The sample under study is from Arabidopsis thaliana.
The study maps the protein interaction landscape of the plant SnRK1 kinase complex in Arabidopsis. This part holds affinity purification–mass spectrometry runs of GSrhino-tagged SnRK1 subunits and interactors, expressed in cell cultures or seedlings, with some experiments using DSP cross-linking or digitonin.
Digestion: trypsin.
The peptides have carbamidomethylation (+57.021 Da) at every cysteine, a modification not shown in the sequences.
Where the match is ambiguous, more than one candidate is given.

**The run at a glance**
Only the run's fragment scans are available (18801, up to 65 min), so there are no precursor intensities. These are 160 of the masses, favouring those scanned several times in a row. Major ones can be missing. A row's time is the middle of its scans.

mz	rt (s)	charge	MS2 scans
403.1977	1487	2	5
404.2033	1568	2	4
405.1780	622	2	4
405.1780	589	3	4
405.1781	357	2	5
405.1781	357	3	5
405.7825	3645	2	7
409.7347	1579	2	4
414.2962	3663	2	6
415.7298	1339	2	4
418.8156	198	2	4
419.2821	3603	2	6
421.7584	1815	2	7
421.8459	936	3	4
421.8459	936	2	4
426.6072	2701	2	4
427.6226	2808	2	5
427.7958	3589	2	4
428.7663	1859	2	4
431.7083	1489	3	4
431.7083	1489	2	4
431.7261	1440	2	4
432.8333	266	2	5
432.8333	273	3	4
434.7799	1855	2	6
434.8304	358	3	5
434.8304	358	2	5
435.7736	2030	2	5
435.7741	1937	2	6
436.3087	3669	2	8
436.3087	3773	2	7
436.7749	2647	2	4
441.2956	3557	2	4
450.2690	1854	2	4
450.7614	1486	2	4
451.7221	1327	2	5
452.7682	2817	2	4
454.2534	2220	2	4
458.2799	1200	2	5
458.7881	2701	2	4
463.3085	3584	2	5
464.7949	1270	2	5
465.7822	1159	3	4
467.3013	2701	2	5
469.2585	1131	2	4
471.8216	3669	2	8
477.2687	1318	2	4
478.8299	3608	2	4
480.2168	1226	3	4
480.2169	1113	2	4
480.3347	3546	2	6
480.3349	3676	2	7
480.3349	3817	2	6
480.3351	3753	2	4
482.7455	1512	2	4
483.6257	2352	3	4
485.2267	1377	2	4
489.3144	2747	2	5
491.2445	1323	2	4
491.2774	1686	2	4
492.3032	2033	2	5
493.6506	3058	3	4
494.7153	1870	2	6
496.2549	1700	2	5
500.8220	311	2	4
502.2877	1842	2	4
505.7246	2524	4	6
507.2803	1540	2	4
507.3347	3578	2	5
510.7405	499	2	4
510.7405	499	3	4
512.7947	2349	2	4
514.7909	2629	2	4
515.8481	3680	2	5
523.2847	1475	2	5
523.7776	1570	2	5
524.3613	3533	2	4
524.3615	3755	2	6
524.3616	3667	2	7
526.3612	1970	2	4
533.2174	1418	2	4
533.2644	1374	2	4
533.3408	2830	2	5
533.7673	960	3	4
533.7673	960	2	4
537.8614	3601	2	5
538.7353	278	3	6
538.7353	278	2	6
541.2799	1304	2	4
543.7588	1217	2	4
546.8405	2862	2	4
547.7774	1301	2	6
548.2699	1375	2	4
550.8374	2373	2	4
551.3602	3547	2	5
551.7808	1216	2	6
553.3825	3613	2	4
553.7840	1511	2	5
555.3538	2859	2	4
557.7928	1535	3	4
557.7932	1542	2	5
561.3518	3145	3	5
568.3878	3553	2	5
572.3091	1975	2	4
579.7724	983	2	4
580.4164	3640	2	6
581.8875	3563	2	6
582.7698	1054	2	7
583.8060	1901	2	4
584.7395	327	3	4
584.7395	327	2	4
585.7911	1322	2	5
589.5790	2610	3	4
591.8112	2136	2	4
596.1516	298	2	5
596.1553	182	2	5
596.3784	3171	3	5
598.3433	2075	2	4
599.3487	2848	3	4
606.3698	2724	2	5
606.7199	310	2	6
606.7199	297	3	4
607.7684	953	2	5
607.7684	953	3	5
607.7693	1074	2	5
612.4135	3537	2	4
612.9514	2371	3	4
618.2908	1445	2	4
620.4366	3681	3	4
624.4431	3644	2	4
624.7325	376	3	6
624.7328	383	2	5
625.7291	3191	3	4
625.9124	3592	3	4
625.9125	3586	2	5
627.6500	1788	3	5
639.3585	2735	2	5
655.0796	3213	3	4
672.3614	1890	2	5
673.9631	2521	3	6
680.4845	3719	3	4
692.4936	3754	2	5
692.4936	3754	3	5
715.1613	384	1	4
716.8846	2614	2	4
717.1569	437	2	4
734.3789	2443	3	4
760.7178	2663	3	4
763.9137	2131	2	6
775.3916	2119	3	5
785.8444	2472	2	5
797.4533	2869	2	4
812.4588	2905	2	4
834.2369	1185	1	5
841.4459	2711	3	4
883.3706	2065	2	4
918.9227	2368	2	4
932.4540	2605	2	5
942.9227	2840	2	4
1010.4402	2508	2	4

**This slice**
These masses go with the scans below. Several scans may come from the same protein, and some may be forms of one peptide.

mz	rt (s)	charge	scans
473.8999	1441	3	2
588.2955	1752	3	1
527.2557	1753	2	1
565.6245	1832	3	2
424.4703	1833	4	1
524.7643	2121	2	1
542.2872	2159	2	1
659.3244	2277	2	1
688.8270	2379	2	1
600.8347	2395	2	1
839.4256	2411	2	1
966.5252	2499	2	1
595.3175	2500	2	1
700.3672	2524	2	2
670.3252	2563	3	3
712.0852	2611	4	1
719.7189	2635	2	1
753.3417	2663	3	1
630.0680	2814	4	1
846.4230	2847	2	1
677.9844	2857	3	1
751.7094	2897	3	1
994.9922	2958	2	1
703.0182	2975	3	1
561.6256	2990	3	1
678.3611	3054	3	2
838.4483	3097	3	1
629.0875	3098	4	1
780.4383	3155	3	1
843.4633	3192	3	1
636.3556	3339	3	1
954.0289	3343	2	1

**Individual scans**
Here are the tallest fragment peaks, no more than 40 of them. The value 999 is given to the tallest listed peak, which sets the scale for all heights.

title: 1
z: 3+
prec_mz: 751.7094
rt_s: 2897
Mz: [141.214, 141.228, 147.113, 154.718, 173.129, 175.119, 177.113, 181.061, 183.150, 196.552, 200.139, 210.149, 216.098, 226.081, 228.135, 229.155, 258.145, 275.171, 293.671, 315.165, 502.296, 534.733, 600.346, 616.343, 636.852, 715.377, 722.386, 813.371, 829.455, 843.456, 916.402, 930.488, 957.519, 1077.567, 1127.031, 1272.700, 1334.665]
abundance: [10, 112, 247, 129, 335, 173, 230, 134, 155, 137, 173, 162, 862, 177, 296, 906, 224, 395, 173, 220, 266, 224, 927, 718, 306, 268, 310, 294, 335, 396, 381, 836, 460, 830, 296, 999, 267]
Candidates:
  SQVANEADTLFFSNLNNIQK | almost certain, 99%
Source protein: Uncharacterized protein (Q8LC23)
Labelled peaks: y1 at 147.113, int(QV-CO) at 200.139, b2 at 216.098, int(QV) at 228.135, y2-NH3 at 258.145, y2 at 275.171, b3 at 315.165, y4 at 502.296, y5 at 616.343, y7 at 843.456, b9 at 916.402, y8 at 930.488, y9 at 1077.567

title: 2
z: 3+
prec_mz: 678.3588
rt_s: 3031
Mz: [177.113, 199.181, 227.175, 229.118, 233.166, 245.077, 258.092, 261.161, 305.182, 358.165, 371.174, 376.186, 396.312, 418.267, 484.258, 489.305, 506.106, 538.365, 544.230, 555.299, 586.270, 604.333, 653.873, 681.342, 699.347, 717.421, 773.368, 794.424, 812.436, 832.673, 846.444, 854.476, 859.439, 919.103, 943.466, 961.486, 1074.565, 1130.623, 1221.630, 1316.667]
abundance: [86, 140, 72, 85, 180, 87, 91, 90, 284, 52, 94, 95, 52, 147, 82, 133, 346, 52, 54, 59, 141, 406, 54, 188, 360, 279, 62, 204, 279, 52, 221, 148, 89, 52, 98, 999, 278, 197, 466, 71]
Candidates:
  EKAPCIIFIDEIDAIGTK | almost certain, 99%
Source protein: 26S proteasome regulatory subunit 6A homolog A (RPT5A, Q9SEI2)
Labelled peaks: int(II-CO) at 199.181, int(II) at 227.175, int(ID) at 229.118, int(IF-CO) at 233.166, int(DE) at 245.077, int(PC) at 258.092, int(IF) at 261.161, y3 at 305.182, int(PCI) at 371.174, int(FID) at 376.186, y4 at 418.267, int(PCII) at 484.258, y5 at 489.305, b5 at 586.270, y6 at 604.333, b6-H2O at 681.342, b6 at 699.347, y7 at 717.421, b7-H2O at 794.424, b7 at 812.436, y8 at 846.444, y9-H2O at 943.466, y9 at 961.486, y10 at 1074.565, y11 at 1221.630, b11 at 1316.667

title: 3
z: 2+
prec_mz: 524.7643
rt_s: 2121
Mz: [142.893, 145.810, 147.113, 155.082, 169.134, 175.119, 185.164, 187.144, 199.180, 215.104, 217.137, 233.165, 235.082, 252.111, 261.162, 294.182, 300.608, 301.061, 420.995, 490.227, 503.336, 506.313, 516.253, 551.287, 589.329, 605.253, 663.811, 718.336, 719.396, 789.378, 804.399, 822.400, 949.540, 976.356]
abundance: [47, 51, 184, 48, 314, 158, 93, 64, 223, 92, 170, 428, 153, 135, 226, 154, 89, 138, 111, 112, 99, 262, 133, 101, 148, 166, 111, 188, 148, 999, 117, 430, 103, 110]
Candidates: no confident match

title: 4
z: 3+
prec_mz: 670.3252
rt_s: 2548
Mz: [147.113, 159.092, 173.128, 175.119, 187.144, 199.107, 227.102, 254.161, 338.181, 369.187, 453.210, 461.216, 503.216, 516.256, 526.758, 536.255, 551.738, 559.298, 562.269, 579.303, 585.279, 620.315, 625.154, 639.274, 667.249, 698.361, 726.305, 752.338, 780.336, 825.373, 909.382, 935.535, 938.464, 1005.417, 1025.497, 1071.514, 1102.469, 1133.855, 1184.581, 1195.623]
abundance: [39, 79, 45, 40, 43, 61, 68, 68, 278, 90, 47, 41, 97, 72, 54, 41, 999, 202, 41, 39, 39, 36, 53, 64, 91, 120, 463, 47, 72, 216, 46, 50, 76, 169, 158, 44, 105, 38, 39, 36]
Candidates:
  PESWKDQLSLVSADDYR | almost certain, 99%
Source protein: Probable alpha,alpha-trehalose-phosphate synthase [UDP-forming] 11 (TPS11, Q9ZV48)
Labelled peaks: Imm-W at 159.092, y1 at 175.119, a2 at 199.107, b2 at 227.102, y2 at 338.181, y3 at 453.210, y8-NH3++ at 461.216, b9++ at 536.255, y5 at 639.274, y6 at 726.305, y7 at 825.373, y8 at 938.464, y9 at 1025.497, b9 at 1071.514, b10 at 1184.581

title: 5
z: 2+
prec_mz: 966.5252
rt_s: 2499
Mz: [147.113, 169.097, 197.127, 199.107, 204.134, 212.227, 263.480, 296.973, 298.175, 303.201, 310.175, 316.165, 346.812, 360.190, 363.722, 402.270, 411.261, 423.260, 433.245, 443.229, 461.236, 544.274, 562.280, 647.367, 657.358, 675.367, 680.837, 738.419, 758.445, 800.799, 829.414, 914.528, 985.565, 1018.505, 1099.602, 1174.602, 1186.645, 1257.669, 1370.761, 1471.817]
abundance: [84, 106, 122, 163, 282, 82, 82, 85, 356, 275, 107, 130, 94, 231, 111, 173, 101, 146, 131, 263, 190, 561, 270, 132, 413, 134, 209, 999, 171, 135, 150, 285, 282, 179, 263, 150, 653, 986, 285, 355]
Candidates:
  TPVYTIASNAGVEGAVVVGK | almost certain, 99%
Source protein: Chaperonin CPN60-like 1, mitochondrial (At2g33210, Q8L7B5)
Labelled peaks: y1 at 147.113, int(PV) at 197.127, b2 at 199.107, y2 at 204.134, b3 at 298.175, y3 at 303.201, int(PVY) at 360.190, y4 at 402.270, a4 at 433.245, b4-H2O at 443.229, b4 at 461.236, b5-H2O at 544.274, b5 at 562.280, b6-H2O at 657.358, b6 at 675.367, y8 at 758.445, y10 at 914.528, y11 at 985.565, b10 at 1018.505, y12 at 1099.602, b12 at 1174.602, y13 at 1186.645, y14 at 1257.669, y15 at 1370.761, y16 at 1471.817

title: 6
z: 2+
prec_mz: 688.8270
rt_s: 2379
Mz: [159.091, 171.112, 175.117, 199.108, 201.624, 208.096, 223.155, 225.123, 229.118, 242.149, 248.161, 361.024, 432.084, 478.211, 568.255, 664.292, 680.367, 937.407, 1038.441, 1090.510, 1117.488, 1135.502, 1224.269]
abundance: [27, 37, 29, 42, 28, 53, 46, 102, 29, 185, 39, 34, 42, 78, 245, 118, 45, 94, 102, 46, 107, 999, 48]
Candidates:
  LQPTSWWSEDK | almost certain, 99%
Source protein: Uncharacterized protein (AN1_LOCUS10671, A0A654F101)
Labelled peaks: Imm-W at 159.091, int(PT-CO) at 171.112, int(PT) at 199.108, b2-NH3 at 225.123, b2 at 242.149, y4 at 478.211, y9++ at 568.255, y5 at 664.292, y7 at 937.407, y8 at 1038.441, y9-H2O at 1117.488, y9 at 1135.502

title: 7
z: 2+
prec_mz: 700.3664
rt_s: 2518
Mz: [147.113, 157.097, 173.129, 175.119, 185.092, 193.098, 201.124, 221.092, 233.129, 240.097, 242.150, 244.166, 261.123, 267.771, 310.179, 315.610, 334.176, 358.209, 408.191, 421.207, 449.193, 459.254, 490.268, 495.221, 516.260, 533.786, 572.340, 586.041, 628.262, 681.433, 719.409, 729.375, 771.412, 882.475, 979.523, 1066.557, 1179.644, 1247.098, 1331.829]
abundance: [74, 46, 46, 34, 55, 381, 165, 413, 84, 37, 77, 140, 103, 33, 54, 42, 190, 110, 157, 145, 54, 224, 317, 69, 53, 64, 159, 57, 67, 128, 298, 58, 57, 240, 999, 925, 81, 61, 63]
Candidates:
  GYISPYFITNPK | almost certain, 99%
Source protein: Chaperonin CPN60-like 1, mitochondrial (At2g33210, Q8L7B5)
Labelled peaks: y1 at 147.113, int(SP-CO) at 157.097, int(IS-CO) at 173.129, int(SP) at 185.092, a2 at 193.098, int(IS) at 201.124, b2 at 221.092, int(PY-CO) at 233.129, y2 at 244.166, int(PY) at 261.123, b3 at 334.176, y3 at 358.209, int(PYF) at 408.191, b4 at 421.207, y4 at 459.254, y8++ at 490.268, int(SPYF) at 495.221, y9++ at 533.786, y5 at 572.340, y6 at 719.409, y7 at 882.475, y8 at 979.523, y9 at 1066.557, y10 at 1179.644

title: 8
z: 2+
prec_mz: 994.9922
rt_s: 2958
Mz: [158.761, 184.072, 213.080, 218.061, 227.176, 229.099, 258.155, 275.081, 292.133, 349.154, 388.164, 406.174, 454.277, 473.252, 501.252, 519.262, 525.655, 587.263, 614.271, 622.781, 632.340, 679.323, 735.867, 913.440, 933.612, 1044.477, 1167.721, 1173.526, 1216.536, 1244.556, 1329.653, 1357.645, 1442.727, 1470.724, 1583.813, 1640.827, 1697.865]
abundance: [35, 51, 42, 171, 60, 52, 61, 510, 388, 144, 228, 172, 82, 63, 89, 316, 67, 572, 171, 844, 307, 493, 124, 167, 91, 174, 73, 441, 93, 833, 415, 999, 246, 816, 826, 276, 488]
Candidates:
  RTPVSNEEMEAILLGGCI | almost certain, 99%
Source protein: Uncharacterized protein (Q8LC23)
Labelled peaks: int(GC) at 218.061, int(IL) at 227.176, b2 at 258.155, int(GGC) at 275.081, y2 at 292.133, y3 at 349.154, y4-H2O at 388.164, y4 at 406.174, b4 at 454.277, y5 at 519.262, b10++ at 587.263, b11-NH3++ at 614.271, b11++ at 622.781, y6 at 632.340, b12++ at 679.323, b13++ at 735.867, b8 at 913.440, b9 at 1044.477, b10 at 1173.526, b11 at 1244.556, a12 at 1329.653, b12 at 1357.645, a13 at 1442.727, b13 at 1470.724, b14 at 1583.813, b15 at 1640.827, b16 at 1697.865

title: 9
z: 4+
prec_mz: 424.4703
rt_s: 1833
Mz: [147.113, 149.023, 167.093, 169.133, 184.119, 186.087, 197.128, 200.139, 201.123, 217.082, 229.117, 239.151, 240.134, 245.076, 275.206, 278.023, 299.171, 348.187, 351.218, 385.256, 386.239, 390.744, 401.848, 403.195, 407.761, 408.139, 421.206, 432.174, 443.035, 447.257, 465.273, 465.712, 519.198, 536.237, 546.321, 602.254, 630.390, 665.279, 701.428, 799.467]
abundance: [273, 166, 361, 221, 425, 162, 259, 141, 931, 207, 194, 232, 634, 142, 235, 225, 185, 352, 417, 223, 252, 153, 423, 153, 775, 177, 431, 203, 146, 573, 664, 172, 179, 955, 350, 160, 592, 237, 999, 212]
Candidates:
  KEYDETDLANIQKK | almost certain, 99%
Source protein: F9L1.21 protein (At1g15270, Q9XI42)
Labelled peaks: y1 at 147.113, int(AN) at 186.087, int(DL-CO) at 201.123, int(TD) at 217.082, int(DL) at 229.117, b2-H2O at 240.134, int(DE) at 245.076, y2 at 275.206, int(LAN) at 299.171, y6++ at 351.218, y3-H2O at 385.256, y3-NH3 at 386.239, b3-H2O at 403.195, y7++ at 407.761, int(EYD) at 408.139, b3 at 421.206, b7-H2O++ at 432.174, y8++ at 465.273, b4 at 536.237, y5 at 630.390, b5 at 665.279, y6 at 701.428

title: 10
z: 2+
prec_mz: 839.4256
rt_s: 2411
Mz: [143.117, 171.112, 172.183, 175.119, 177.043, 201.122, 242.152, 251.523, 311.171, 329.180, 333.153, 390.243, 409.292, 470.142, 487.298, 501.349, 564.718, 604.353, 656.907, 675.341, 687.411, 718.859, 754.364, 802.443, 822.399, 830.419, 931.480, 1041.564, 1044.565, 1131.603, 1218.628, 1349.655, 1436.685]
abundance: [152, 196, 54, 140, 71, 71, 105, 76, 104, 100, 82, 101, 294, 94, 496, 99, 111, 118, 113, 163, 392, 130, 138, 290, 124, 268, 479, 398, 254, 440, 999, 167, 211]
Candidates:
  GLASMSSLEDSLPSKR | almost certain, 99%
Source protein: Protein OXIDATIVE STRESS 3 LIKE 4 (O3L4, Q8L9W8)
Labelled peaks: a2 at 143.117, b2 at 171.112, y1 at 175.119, int(SL) at 201.122, b3 at 242.152, b4-H2O at 311.171, b4 at 329.180, y3 at 390.243, y4 at 487.298, y12++ at 675.341, y6 at 687.411, y13++ at 718.859, y14++ at 754.364, y7 at 802.443, precursor-H2O++ at 830.419, y8 at 931.480, y9 at 1044.565, y10 at 1131.603, y11 at 1218.628, y12 at 1349.655, y13 at 1436.685

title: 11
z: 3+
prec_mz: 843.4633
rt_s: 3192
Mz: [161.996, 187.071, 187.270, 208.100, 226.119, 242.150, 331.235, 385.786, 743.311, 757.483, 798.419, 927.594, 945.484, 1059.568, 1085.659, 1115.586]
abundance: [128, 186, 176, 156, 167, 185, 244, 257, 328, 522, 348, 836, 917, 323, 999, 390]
Candidates:
  LADHTFLFLGAGEAGTGIAELIALK | highly likely, 90%
Source protein: NADP-dependent malic enzyme 2 (NADP-ME2, Q9LYG3) (or a close relative)
Labelled peaks: int(AD) at 187.071, int(LGA) at 242.150, y3 at 331.235, y7 at 757.483, b7 at 798.419, y9 at 927.594, b8 at 945.484, y11 at 1085.659, b10 at 1115.586

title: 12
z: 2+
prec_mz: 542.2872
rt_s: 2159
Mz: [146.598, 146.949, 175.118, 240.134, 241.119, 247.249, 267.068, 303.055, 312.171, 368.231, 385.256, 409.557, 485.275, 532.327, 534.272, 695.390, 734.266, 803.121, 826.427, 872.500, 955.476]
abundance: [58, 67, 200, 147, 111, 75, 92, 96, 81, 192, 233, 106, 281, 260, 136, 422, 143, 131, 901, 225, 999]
Candidates:
  KEMYFPIR | almost certain, 99%
Source protein: Large ribosomal subunit protein uL29z (RPL35A, Q9SF53) (or a close relative)
Labelled peaks: y1 at 175.118, b2-H2O at 240.134, b2-NH3 at 241.119, y3-NH3 at 368.231, y3 at 385.256, y4 at 532.327, y5 at 695.390, y6 at 826.427, y7 at 955.476

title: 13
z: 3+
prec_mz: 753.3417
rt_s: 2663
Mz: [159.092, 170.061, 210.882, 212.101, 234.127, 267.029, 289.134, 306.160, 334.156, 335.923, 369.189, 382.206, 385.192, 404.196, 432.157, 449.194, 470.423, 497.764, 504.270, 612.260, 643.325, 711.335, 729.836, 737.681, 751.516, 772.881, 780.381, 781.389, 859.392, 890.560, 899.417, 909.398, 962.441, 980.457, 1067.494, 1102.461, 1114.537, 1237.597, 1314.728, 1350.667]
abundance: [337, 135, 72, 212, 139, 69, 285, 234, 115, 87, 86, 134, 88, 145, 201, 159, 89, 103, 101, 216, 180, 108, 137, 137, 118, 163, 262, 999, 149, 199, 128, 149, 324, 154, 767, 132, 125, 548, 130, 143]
Candidates:
  WFDSCPNLGISAEHGYFTR isolated at M+1 | highly likely, 90%
Source protein: Probable alpha,alpha-trehalose-phosphate synthase [UDP-forming] 11 (TPS11, Q9ZV48)
Labelled peaks: Imm-W at 159.092, a2 at 306.160, b2 at 334.156, int(PNLG) at 382.206, y5 at 643.325, y14-NH3++ at 772.881, y6 at 780.381, y14++ at 781.389, b16-NH3++ at 909.398, y17++ at 962.441, y8 at 980.457, y9 at 1067.494, y11 at 1237.597, y12 at 1350.667

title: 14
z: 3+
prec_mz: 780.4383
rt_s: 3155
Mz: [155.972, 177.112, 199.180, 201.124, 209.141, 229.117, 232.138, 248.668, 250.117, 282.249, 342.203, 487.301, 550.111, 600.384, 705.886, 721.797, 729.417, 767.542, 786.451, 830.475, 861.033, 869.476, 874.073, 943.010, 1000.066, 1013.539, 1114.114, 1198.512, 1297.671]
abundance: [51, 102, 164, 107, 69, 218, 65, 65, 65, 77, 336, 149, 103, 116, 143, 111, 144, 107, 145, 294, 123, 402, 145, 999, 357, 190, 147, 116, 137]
Candidates:
  IDLLFSLIKDHDVTELIAAGR | almost certain, 99%
Source protein: Large ribosomal subunit protein P2x (RPP2C, Q9LH85)
Labelled peaks: a2 at 201.124, b2 at 229.117, y2 at 232.138, b3 at 342.203, y5 at 487.301, y6 at 600.384, b12++ at 705.886, y7 at 729.417, y8 at 830.475, y16++ at 869.476, y17++ at 943.010

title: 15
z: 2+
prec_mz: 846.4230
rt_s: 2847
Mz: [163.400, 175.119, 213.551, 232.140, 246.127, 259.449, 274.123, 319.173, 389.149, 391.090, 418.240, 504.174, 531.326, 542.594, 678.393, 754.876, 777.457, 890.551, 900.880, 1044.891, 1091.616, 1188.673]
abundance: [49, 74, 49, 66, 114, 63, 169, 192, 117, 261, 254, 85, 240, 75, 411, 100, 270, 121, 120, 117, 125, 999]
Candidates:
  LCDDPSNLVFIVSGR | almost certain, 99%
Source protein: Probable alpha,alpha-trehalose-phosphate synthase [UDP-forming] 11 (TPS11, Q9ZV48)
Labelled peaks: y1 at 175.119, y2 at 232.140, a2 at 246.127, b2 at 274.123, y3 at 319.173, b3 at 389.149, int(CDD) at 391.090, y4 at 418.240, b4 at 504.174, y5 at 531.326, y6 at 678.393, y7 at 777.457, y8 at 890.551, y10 at 1091.616, y11 at 1188.673

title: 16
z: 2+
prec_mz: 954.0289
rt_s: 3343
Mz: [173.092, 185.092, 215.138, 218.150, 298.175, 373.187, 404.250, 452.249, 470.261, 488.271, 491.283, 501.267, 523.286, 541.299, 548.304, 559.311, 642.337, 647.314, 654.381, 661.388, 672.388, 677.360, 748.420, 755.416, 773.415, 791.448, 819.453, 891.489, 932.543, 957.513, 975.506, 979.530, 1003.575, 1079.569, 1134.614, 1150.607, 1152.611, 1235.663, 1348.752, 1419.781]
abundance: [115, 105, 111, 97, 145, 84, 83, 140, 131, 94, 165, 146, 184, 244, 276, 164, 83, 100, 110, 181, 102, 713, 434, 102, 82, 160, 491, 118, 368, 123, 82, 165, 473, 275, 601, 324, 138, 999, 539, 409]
Candidates:
  TTLTAALTMALASIGSSVAK | almost certain, 99%
Source protein: Elongation factor Tu, chloroplastic (TUFA, P17745)
Labelled peaks: int(TA) at 173.092, b2-H2O at 185.092, int(TL) at 215.138, y2 at 218.150, b3-H2O at 298.175, y4 at 404.250, b5-H2O at 470.261, b5 at 488.271, y5 at 491.283, b6-H2O at 541.299, y6 at 548.304, b6 at 559.311, b7-H2O at 654.381, y7 at 661.388, b7 at 672.388, y8 at 748.420, y9 at 819.453, y10 at 932.543, b10-H2O at 957.513, b10 at 975.506, y11 at 1003.575, y12 at 1134.614, y13 at 1235.663, y14 at 1348.752, y15 at 1419.781

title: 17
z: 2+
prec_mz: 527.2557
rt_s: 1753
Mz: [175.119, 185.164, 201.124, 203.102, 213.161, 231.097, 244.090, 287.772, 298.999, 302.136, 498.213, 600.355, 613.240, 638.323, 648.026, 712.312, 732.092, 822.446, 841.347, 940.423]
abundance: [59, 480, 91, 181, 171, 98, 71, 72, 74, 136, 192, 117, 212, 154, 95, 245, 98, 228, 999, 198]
Candidates:
  LVEVDCYR | almost certain, 99%
Source protein: Small ribosomal subunit protein uS13m (RPS13, Q9CA19)
Labelled peaks: y1 at 175.119, a2 at 185.164, b2 at 213.161, y3 at 498.213, y4 at 613.240, y5 at 712.312, y6 at 841.347, y7 at 940.423

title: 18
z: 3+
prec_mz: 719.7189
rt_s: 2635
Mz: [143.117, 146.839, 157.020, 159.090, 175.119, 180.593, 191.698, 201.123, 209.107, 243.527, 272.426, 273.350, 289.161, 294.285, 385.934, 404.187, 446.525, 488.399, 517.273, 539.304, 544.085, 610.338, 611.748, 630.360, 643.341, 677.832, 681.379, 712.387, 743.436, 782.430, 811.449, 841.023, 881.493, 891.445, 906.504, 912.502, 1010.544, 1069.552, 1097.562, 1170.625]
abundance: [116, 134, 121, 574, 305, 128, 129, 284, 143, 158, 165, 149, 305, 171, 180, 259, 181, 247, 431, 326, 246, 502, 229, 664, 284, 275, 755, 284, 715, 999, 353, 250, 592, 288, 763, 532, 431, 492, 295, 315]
Candidates:
  LRGQAWVTFSEVTAAGHAVR isolated at M+1 | almost certain, 99%
Source protein: U2 small nuclear ribonucleoprotein B'' (U2B'', O22922)
Labelled peaks: Imm-W at 159.090, y1 at 175.119, int(VT) at 201.123, y5 at 539.304, y6 at 610.338, y7 at 681.379, b6 at 712.387, y8 at 782.430, b7 at 811.449, y9 at 881.493, b8 at 912.502, y10 at 1010.544, y11 at 1097.562

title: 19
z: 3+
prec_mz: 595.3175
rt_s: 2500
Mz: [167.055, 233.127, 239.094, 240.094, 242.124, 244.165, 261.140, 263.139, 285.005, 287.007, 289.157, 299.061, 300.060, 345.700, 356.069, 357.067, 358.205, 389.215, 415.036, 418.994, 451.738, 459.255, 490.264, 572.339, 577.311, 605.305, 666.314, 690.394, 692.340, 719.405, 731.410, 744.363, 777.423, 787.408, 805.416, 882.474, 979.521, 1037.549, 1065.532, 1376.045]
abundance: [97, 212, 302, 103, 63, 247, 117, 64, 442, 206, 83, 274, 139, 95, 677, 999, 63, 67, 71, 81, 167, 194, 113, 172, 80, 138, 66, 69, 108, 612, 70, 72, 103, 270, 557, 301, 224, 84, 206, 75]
Relative to scan 7, the neutral mass is about 384.21 Da heavier. Recurring here: scan 7's y2, y3, y4, y5, y6, y7, y8 and y8++. Moved by the same mass: scan 7's b2 to 605.305 (b5 here), b4 to 805.416 (b7 here).
Candidates:
  IDRGYISPYFITNPK | almost certain, 99%
Source protein: Chaperonin CPN60-like 1, mitochondrial (At2g33210, Q8L7B5)
Labelled peaks: y2 at 244.165, y3 at 358.205, b8++ at 451.738, y4 at 459.255, y8++ at 490.264, y5 at 572.339, b5 at 605.305, y6 at 719.405, a7 at 777.423, b7-H2O at 787.408, b7 at 805.416, y7 at 882.474, y8 at 979.521, b9 at 1065.532

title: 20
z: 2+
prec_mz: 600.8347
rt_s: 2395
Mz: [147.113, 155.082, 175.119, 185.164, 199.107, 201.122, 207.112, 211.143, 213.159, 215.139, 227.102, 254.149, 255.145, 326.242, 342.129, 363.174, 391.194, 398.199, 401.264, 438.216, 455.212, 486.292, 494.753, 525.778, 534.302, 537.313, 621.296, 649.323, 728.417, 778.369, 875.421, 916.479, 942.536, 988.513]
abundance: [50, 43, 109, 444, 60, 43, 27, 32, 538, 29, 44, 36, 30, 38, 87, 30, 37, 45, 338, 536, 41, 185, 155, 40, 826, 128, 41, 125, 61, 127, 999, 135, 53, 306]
Candidates:
  IVLPEDPYVR | almost certain, 99%
Source protein: Small ribosomal subunit protein mS23 (Q8LC77)
Labelled peaks: y1 at 175.119, a2 at 185.164, int(PE-CO) at 199.107, int(LP) at 211.143, b2 at 213.159, int(PE) at 227.102, b3 at 326.242, int(PED) at 342.129, y7++ at 438.216, int(LPED) at 455.212, y8++ at 494.753, y4 at 534.302, y5 at 649.323, y6 at 778.369, y7 at 875.421, y8 at 988.513

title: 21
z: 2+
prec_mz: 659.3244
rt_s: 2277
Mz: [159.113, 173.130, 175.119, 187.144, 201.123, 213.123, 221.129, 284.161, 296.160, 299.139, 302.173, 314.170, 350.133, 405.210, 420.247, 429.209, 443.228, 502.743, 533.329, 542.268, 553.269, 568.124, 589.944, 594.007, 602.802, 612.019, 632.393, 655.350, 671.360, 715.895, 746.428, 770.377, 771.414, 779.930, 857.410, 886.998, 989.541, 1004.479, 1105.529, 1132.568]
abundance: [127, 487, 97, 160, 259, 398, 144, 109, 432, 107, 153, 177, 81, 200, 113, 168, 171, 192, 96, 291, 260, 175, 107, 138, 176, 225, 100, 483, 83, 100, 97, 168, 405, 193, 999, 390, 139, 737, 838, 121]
Candidates:
  [+42.0106]-AVTFSDLHTER | almost certain, 99%
Source protein: Elongation factor 1-beta 1 (At5g12110, Q84WM9)
Labelled peaks: y1 at 175.119, int(VT) at 201.123, b2 at 213.123, b3-H2O at 296.160, b3 at 314.170, int(FSD) at 350.133, y3 at 405.210, y7++ at 429.209, b4-H2O at 443.228, y8++ at 502.743, y4 at 542.268, y9++ at 553.269, y10++ at 602.802, y5 at 655.350, y6 at 770.377, y7 at 857.410, y8 at 1004.479, y9 at 1105.529

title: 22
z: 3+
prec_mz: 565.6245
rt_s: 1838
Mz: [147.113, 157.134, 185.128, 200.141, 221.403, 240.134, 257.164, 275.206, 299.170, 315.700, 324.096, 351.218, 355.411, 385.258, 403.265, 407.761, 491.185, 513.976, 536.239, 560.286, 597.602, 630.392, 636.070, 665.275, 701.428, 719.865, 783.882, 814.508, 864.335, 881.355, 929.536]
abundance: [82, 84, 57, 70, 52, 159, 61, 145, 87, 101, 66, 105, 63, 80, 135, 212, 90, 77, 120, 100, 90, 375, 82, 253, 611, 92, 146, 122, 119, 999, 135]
Same neutral mass as scan 9, at another charge and at about the same time. Recurring here: that scan's b4, b5, y1, y2, y5, y6, y6++ and y7++.
Candidates:
  KEYDETDLANIQKK | almost certain, 99%
Source protein: F9L1.21 protein (At1g15270, Q9XI42)
Labelled peaks: y1 at 147.113, int(LA-CO) at 157.134, int(LA) at 185.128, b2-H2O at 240.134, y2 at 275.206, int(LAN) at 299.170, y5++ at 315.700, y6++ at 351.218, y3 at 403.265, y7++ at 407.761, b4 at 536.239, y5 at 630.392, b5 at 665.275, y6 at 701.428, y13++ at 783.882, y7 at 814.508, b7-NH3 at 864.335, b7 at 881.355, y8 at 929.536

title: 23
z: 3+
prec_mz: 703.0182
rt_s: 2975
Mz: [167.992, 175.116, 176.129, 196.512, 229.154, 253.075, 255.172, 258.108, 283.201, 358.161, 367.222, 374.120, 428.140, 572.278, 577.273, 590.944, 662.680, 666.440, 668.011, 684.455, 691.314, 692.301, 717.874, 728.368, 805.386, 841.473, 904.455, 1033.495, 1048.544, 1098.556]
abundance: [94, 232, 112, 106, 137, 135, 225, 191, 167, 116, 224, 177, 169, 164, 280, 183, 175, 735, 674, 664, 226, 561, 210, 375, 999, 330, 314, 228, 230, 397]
Candidates: no peptide assigned

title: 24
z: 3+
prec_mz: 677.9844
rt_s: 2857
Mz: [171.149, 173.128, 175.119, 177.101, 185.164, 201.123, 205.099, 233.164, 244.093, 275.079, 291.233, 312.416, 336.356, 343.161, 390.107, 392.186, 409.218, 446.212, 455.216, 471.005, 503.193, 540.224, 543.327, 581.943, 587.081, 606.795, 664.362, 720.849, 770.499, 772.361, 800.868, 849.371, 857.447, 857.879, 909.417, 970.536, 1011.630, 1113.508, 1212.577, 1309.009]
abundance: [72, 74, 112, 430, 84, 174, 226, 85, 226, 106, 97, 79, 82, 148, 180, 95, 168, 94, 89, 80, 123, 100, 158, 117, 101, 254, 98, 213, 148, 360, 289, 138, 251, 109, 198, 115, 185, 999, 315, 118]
Candidates:
  GFLNCDLVGFHTFDYAR | almost certain, 99%
Source protein: Probable alpha,alpha-trehalose-phosphate synthase [UDP-forming] 11 (TPS11, Q9ZV48)
Labelled peaks: y1 at 175.119, a2 at 177.101, b2 at 205.099, int(NC) at 275.079, int(NCD) at 390.107, y3-NH3 at 392.186, y3 at 409.218, y7-H2O++ at 446.212, y7++ at 455.216, int(LNCD) at 503.193, y10++ at 606.795, y12++ at 720.849, y6 at 772.361, y13++ at 800.868, y14-NH3++ at 849.371, y14++ at 857.879, y7 at 909.417, y9 at 1113.508, y10 at 1212.577

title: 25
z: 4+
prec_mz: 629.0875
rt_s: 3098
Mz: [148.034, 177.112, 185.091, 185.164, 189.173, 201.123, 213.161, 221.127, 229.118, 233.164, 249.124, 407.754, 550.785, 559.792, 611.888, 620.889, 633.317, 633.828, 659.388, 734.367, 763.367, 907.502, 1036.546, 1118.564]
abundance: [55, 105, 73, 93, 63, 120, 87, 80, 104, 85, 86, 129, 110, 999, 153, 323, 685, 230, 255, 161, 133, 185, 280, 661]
Candidates:
  KGNLFVTFEVLFPSSLTDDQKK | highly likely, 90%
Source protein: DnaJ protein ERDJ3B (ERDJ3B, Q9LZK5)
Labelled peaks: int(PS) at 185.091, int(VL-CO) at 185.164, int(VT) at 201.123, int(VL) at 213.161, int(TF-CO) at 221.127, int(EV) at 229.118, int(TF) at 249.124, y10-H2O++ at 550.785, y10++ at 559.792, y5 at 633.317, b6 at 659.388, y6 at 734.367, b8 at 907.502, b9 at 1036.546, y10 at 1118.564

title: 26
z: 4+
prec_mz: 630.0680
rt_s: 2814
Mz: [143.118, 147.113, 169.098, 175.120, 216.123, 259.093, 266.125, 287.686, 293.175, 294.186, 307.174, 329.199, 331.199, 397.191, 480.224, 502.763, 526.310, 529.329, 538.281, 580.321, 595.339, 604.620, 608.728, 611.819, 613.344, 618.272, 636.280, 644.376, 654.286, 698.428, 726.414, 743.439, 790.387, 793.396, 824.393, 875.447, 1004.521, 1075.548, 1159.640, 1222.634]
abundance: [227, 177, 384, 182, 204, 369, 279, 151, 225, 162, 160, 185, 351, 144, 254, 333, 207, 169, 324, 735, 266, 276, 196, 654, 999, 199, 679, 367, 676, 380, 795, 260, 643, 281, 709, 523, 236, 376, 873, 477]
Candidates:
  HQDVSSIGLEEVFACTVGQKPSK isolated at M+1 | almost certain, 99%
Source protein: Probable alpha,alpha-trehalose-phosphate synthase [UDP-forming] 11 (TPS11, Q9ZV48)
Labelled peaks: y1 at 147.113, int(EE) at 259.093, b2 at 266.125, y3 at 331.199, b4 at 480.224, y9++ at 502.763, y10++ at 538.281, y11++ at 611.819, b6-H2O at 636.280, y6 at 644.376, b6 at 654.286, y7-NH3 at 726.414, y7 at 743.439, y14++ at 790.387, b8 at 824.393, y16++ at 875.447, y9 at 1004.521, y10 at 1075.548, y11 at 1222.634

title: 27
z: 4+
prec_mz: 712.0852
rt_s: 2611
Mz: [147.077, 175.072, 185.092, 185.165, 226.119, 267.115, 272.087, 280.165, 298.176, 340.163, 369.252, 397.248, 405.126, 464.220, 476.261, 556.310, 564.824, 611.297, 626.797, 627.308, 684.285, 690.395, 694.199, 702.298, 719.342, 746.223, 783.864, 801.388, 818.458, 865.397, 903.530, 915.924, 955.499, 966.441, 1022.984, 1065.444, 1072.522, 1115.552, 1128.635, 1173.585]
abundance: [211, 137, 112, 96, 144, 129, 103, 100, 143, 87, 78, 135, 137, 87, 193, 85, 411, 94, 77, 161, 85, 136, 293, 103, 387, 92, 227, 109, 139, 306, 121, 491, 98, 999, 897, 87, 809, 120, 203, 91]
Candidates:
  SSDDPSIVITTYEGQHCHQTIGFPR | almost certain, 99%
Source protein: Probable WRKY transcription factor 57 (WRKY57, Q9C983)
Labelled peaks: a2 at 147.077, b2 at 175.072, int(PS) at 185.092, b3-H2O at 272.087, int(PSI-H2O) at 280.165, int(PSI) at 298.176, b4 at 405.126, y4 at 476.261, y10++ at 626.797, b7-H2O at 684.285, y6 at 690.395, b7 at 702.298, y12++ at 719.342, y13++ at 783.864, y7 at 818.458, y14++ at 865.397, y15++ at 915.924, y8 at 955.499, y16++ at 966.441, y17++ at 1022.984, y18++ at 1072.522, y9 at 1115.552

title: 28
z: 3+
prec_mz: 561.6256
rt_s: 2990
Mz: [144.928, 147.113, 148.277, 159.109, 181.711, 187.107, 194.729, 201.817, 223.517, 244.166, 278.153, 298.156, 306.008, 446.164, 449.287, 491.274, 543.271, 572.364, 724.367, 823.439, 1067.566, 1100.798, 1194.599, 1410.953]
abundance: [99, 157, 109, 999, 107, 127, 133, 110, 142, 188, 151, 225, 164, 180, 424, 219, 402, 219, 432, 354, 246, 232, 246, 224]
Candidates:
  SVWKDPFVDAFLMK | highly likely, 90%
Source protein: Small ribosomal subunit protein uS19m (RPS19, P39697)
Labelled peaks: y1 at 147.113, b2 at 187.107, y2 at 278.153, y6 at 724.367, y7 at 823.439, y9 at 1067.566

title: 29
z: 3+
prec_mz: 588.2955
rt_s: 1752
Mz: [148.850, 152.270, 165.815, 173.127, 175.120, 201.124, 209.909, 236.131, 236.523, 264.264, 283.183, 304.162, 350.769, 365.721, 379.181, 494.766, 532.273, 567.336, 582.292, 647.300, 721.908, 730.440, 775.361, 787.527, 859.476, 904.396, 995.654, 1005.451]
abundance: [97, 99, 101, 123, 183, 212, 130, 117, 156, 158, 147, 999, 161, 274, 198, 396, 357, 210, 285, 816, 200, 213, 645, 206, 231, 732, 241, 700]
Candidates:
  RKAPGTFTEQDLDER | almost certain, 99%
Source protein: U1-type domain-containing protein (At3g05760, A0A384LKV1)
Labelled peaks: y1 at 175.120, y2 at 304.162, y6-H2O++ at 379.181, b9++ at 494.766, y4 at 532.273, precursor-H2O+++ at 582.292, y5 at 647.300, y6 at 775.361, b8 at 859.476, y7 at 904.396, y8 at 1005.451

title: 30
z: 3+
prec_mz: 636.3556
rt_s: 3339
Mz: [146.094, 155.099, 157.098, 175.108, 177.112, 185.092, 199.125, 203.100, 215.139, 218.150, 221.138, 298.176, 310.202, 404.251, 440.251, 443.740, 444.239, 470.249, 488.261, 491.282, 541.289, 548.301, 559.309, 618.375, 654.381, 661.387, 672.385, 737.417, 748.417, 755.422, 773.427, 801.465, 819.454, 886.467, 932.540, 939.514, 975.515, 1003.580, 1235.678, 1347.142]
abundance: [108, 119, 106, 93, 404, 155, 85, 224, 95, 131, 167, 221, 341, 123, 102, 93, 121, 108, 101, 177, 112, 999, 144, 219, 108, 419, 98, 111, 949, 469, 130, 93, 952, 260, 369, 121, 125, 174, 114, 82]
The same neutral mass as scan 16, at another charge and at about the same time. The peaks in common include scan 16's y5, y6, y7, y8, y9, y10, y11 and y13.
Candidates:
  TTLTAALTMALASIGSSVAK | almost certain, 99%
Source protein: Elongation factor Tu, chloroplastic (TUFA, P17745)
Labelled peaks: a2 at 175.108, b2-H2O at 185.092, b2 at 203.100, int(TL) at 215.139, y2 at 218.150, b3-H2O at 298.176, y4 at 404.251, y5 at 491.282, b6-H2O at 541.289, y6 at 548.301, b6 at 559.309, b7-H2O at 654.381, y7 at 661.387, b7 at 672.385, y8 at 748.417, b8-H2O at 755.422, b8 at 773.427, y9 at 819.454, b9-H2O at 886.467, y10 at 932.540, b10 at 975.515, y11 at 1003.580, y13 at 1235.678

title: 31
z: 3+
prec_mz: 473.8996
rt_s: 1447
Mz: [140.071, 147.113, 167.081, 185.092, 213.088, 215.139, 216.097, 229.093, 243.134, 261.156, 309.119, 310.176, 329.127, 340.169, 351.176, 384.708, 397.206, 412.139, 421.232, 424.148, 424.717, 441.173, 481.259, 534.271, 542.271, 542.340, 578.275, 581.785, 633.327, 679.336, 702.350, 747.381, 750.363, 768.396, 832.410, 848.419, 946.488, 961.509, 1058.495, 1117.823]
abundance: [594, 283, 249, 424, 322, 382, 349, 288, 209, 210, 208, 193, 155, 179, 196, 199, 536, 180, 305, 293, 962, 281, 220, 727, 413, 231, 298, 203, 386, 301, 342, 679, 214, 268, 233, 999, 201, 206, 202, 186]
Candidates:
  ETNNLTNVHSYK | almost certain, 99%
Source protein: Large ribosomal subunit protein eL28z (RPL28A, O82204)
Labelled peaks: y1 at 147.113, b2-H2O at 213.088, int(LT) at 215.139, int(TN) at 216.097, int(NN) at 229.093, y2 at 310.176, int(NVH) at 351.176, y3 at 397.206, y7++ at 424.717, b4-H2O at 441.173, y8++ at 481.259, y4 at 534.271, y5 at 633.327, y6 at 747.381, y7 at 848.419, y8 at 961.509

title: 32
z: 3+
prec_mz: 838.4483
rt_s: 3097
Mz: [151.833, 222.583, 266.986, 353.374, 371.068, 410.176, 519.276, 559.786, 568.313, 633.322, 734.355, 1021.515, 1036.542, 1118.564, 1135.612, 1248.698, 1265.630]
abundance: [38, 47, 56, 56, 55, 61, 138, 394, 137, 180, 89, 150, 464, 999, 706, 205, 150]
The same neutral mass as scan 25, in a different charge state and at about the same time. Recurring here: scan 25's b9, y5, y10 and y10++.
Candidates:
  KGNLFVTFEVLFPSSLTDDQKK | highly likely, 90%
Source protein: DnaJ protein ERDJ3B (ERDJ3B, Q9LZK5)
Labelled peaks: y10++ at 559.786, b10++ at 568.313, y5 at 633.322, y9 at 1021.515, b9 at 1036.542, y10 at 1118.564, b10 at 1135.612, b11 at 1248.698, y11 at 1265.630

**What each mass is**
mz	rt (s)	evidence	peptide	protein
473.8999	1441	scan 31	ETNNLTNVHSYK	RPL28A
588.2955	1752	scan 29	RKAPGTFTEQDLDER	U1-type domain-containing protein (A0A384LKV1)
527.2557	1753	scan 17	LVEVDCYR	RPS13
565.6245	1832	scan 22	KEYDETDLANIQKK	F9L1.21 protein (Q9XI42)
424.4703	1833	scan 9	KEYDETDLANIQKK	F9L1.21 protein (Q9XI42)
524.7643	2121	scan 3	unknown	-
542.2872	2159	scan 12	KEMYFPIR	RPL35A (or a close relative)
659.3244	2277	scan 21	[+42.0106]-AVTFSDLHTER	At5g12110
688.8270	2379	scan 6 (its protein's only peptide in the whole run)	LQPTSWWSEDK	Uncharacterized protein (A0A654F101) (rests on one peptide)
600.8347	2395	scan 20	IVLPEDPYVR	Small ribosomal subunit protein mS23 (Q8LC77)
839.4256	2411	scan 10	GLASMSSLEDSLPSKR	O3L4
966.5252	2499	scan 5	TPVYTIASNAGVEGAVVVGK	At2g33210
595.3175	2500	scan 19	IDRGYISPYFITNPK	At2g33210
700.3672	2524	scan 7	GYISPYFITNPK	At2g33210
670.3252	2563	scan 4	PESWKDQLSLVSADDYR	TPS11
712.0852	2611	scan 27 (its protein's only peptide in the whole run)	SSDDPSIVITTYEGQHCHQTIGFPR	WRKY57 (rests on one peptide)
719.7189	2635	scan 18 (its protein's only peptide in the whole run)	LRGQAWVTFSEVTAAGHAVR isolated at M+1	U2B'' (rests on one peptide)
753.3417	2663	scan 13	WFDSCPNLGISAEHGYFTR isolated at M+1	TPS11
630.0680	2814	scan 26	HQDVSSIGLEEVFACTVGQKPSK isolated at M+1	TPS11
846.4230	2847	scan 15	LCDDPSNLVFIVSGR	TPS11
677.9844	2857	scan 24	GFLNCDLVGFHTFDYAR	TPS11
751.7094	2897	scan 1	SQVANEADTLFFSNLNNIQK	Uncharacterized protein (Q8LC23)
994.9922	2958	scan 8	RTPVSNEEMEAILLGGCI	Uncharacterized protein (Q8LC23)
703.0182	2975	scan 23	unknown	-
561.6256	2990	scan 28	SVWKDPFVDAFLMK	RPS19
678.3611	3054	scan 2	EKAPCIIFIDEIDAIGTK	RPT5A
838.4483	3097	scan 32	KGNLFVTFEVLFPSSLTDDQKK	ERDJ3B
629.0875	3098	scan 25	KGNLFVTFEVLFPSSLTDDQKK	ERDJ3B
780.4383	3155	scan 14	IDLLFSLIKDHDVTELIAAGR	RPP2C
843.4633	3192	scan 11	LADHTFLFLGAGEAGTGIAELIALK	NADP-ME2 (or a close relative)
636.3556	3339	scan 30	TTLTAALTMALASIGSSVAK	TUFA
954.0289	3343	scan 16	TTLTAALTMALASIGSSVAK	TUFA

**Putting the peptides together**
- Scans 1 and 8: 2 peptides of Uncharacterized protein (Q8LC23). These scans cover residues 29-48 and 60-77 of its 77 residues.
- Scans 4, 13, 15, 24 and 26: 5 peptides of Probable alpha,alpha-trehalose-phosphate synthase [UDP-forming] 11 (TPS11, Q9ZV48). These scans cover residues 3-19, 242-258, 615-629, 637-655 and 791-813 of its 862 residues.
- Scans 5, 7 and 19: 3 peptides of Chaperonin CPN60-like 1, mitochondrial (At2g33210, Q8L7B5). These scans cover residues 226-240 and 480-499 of its 585 residues.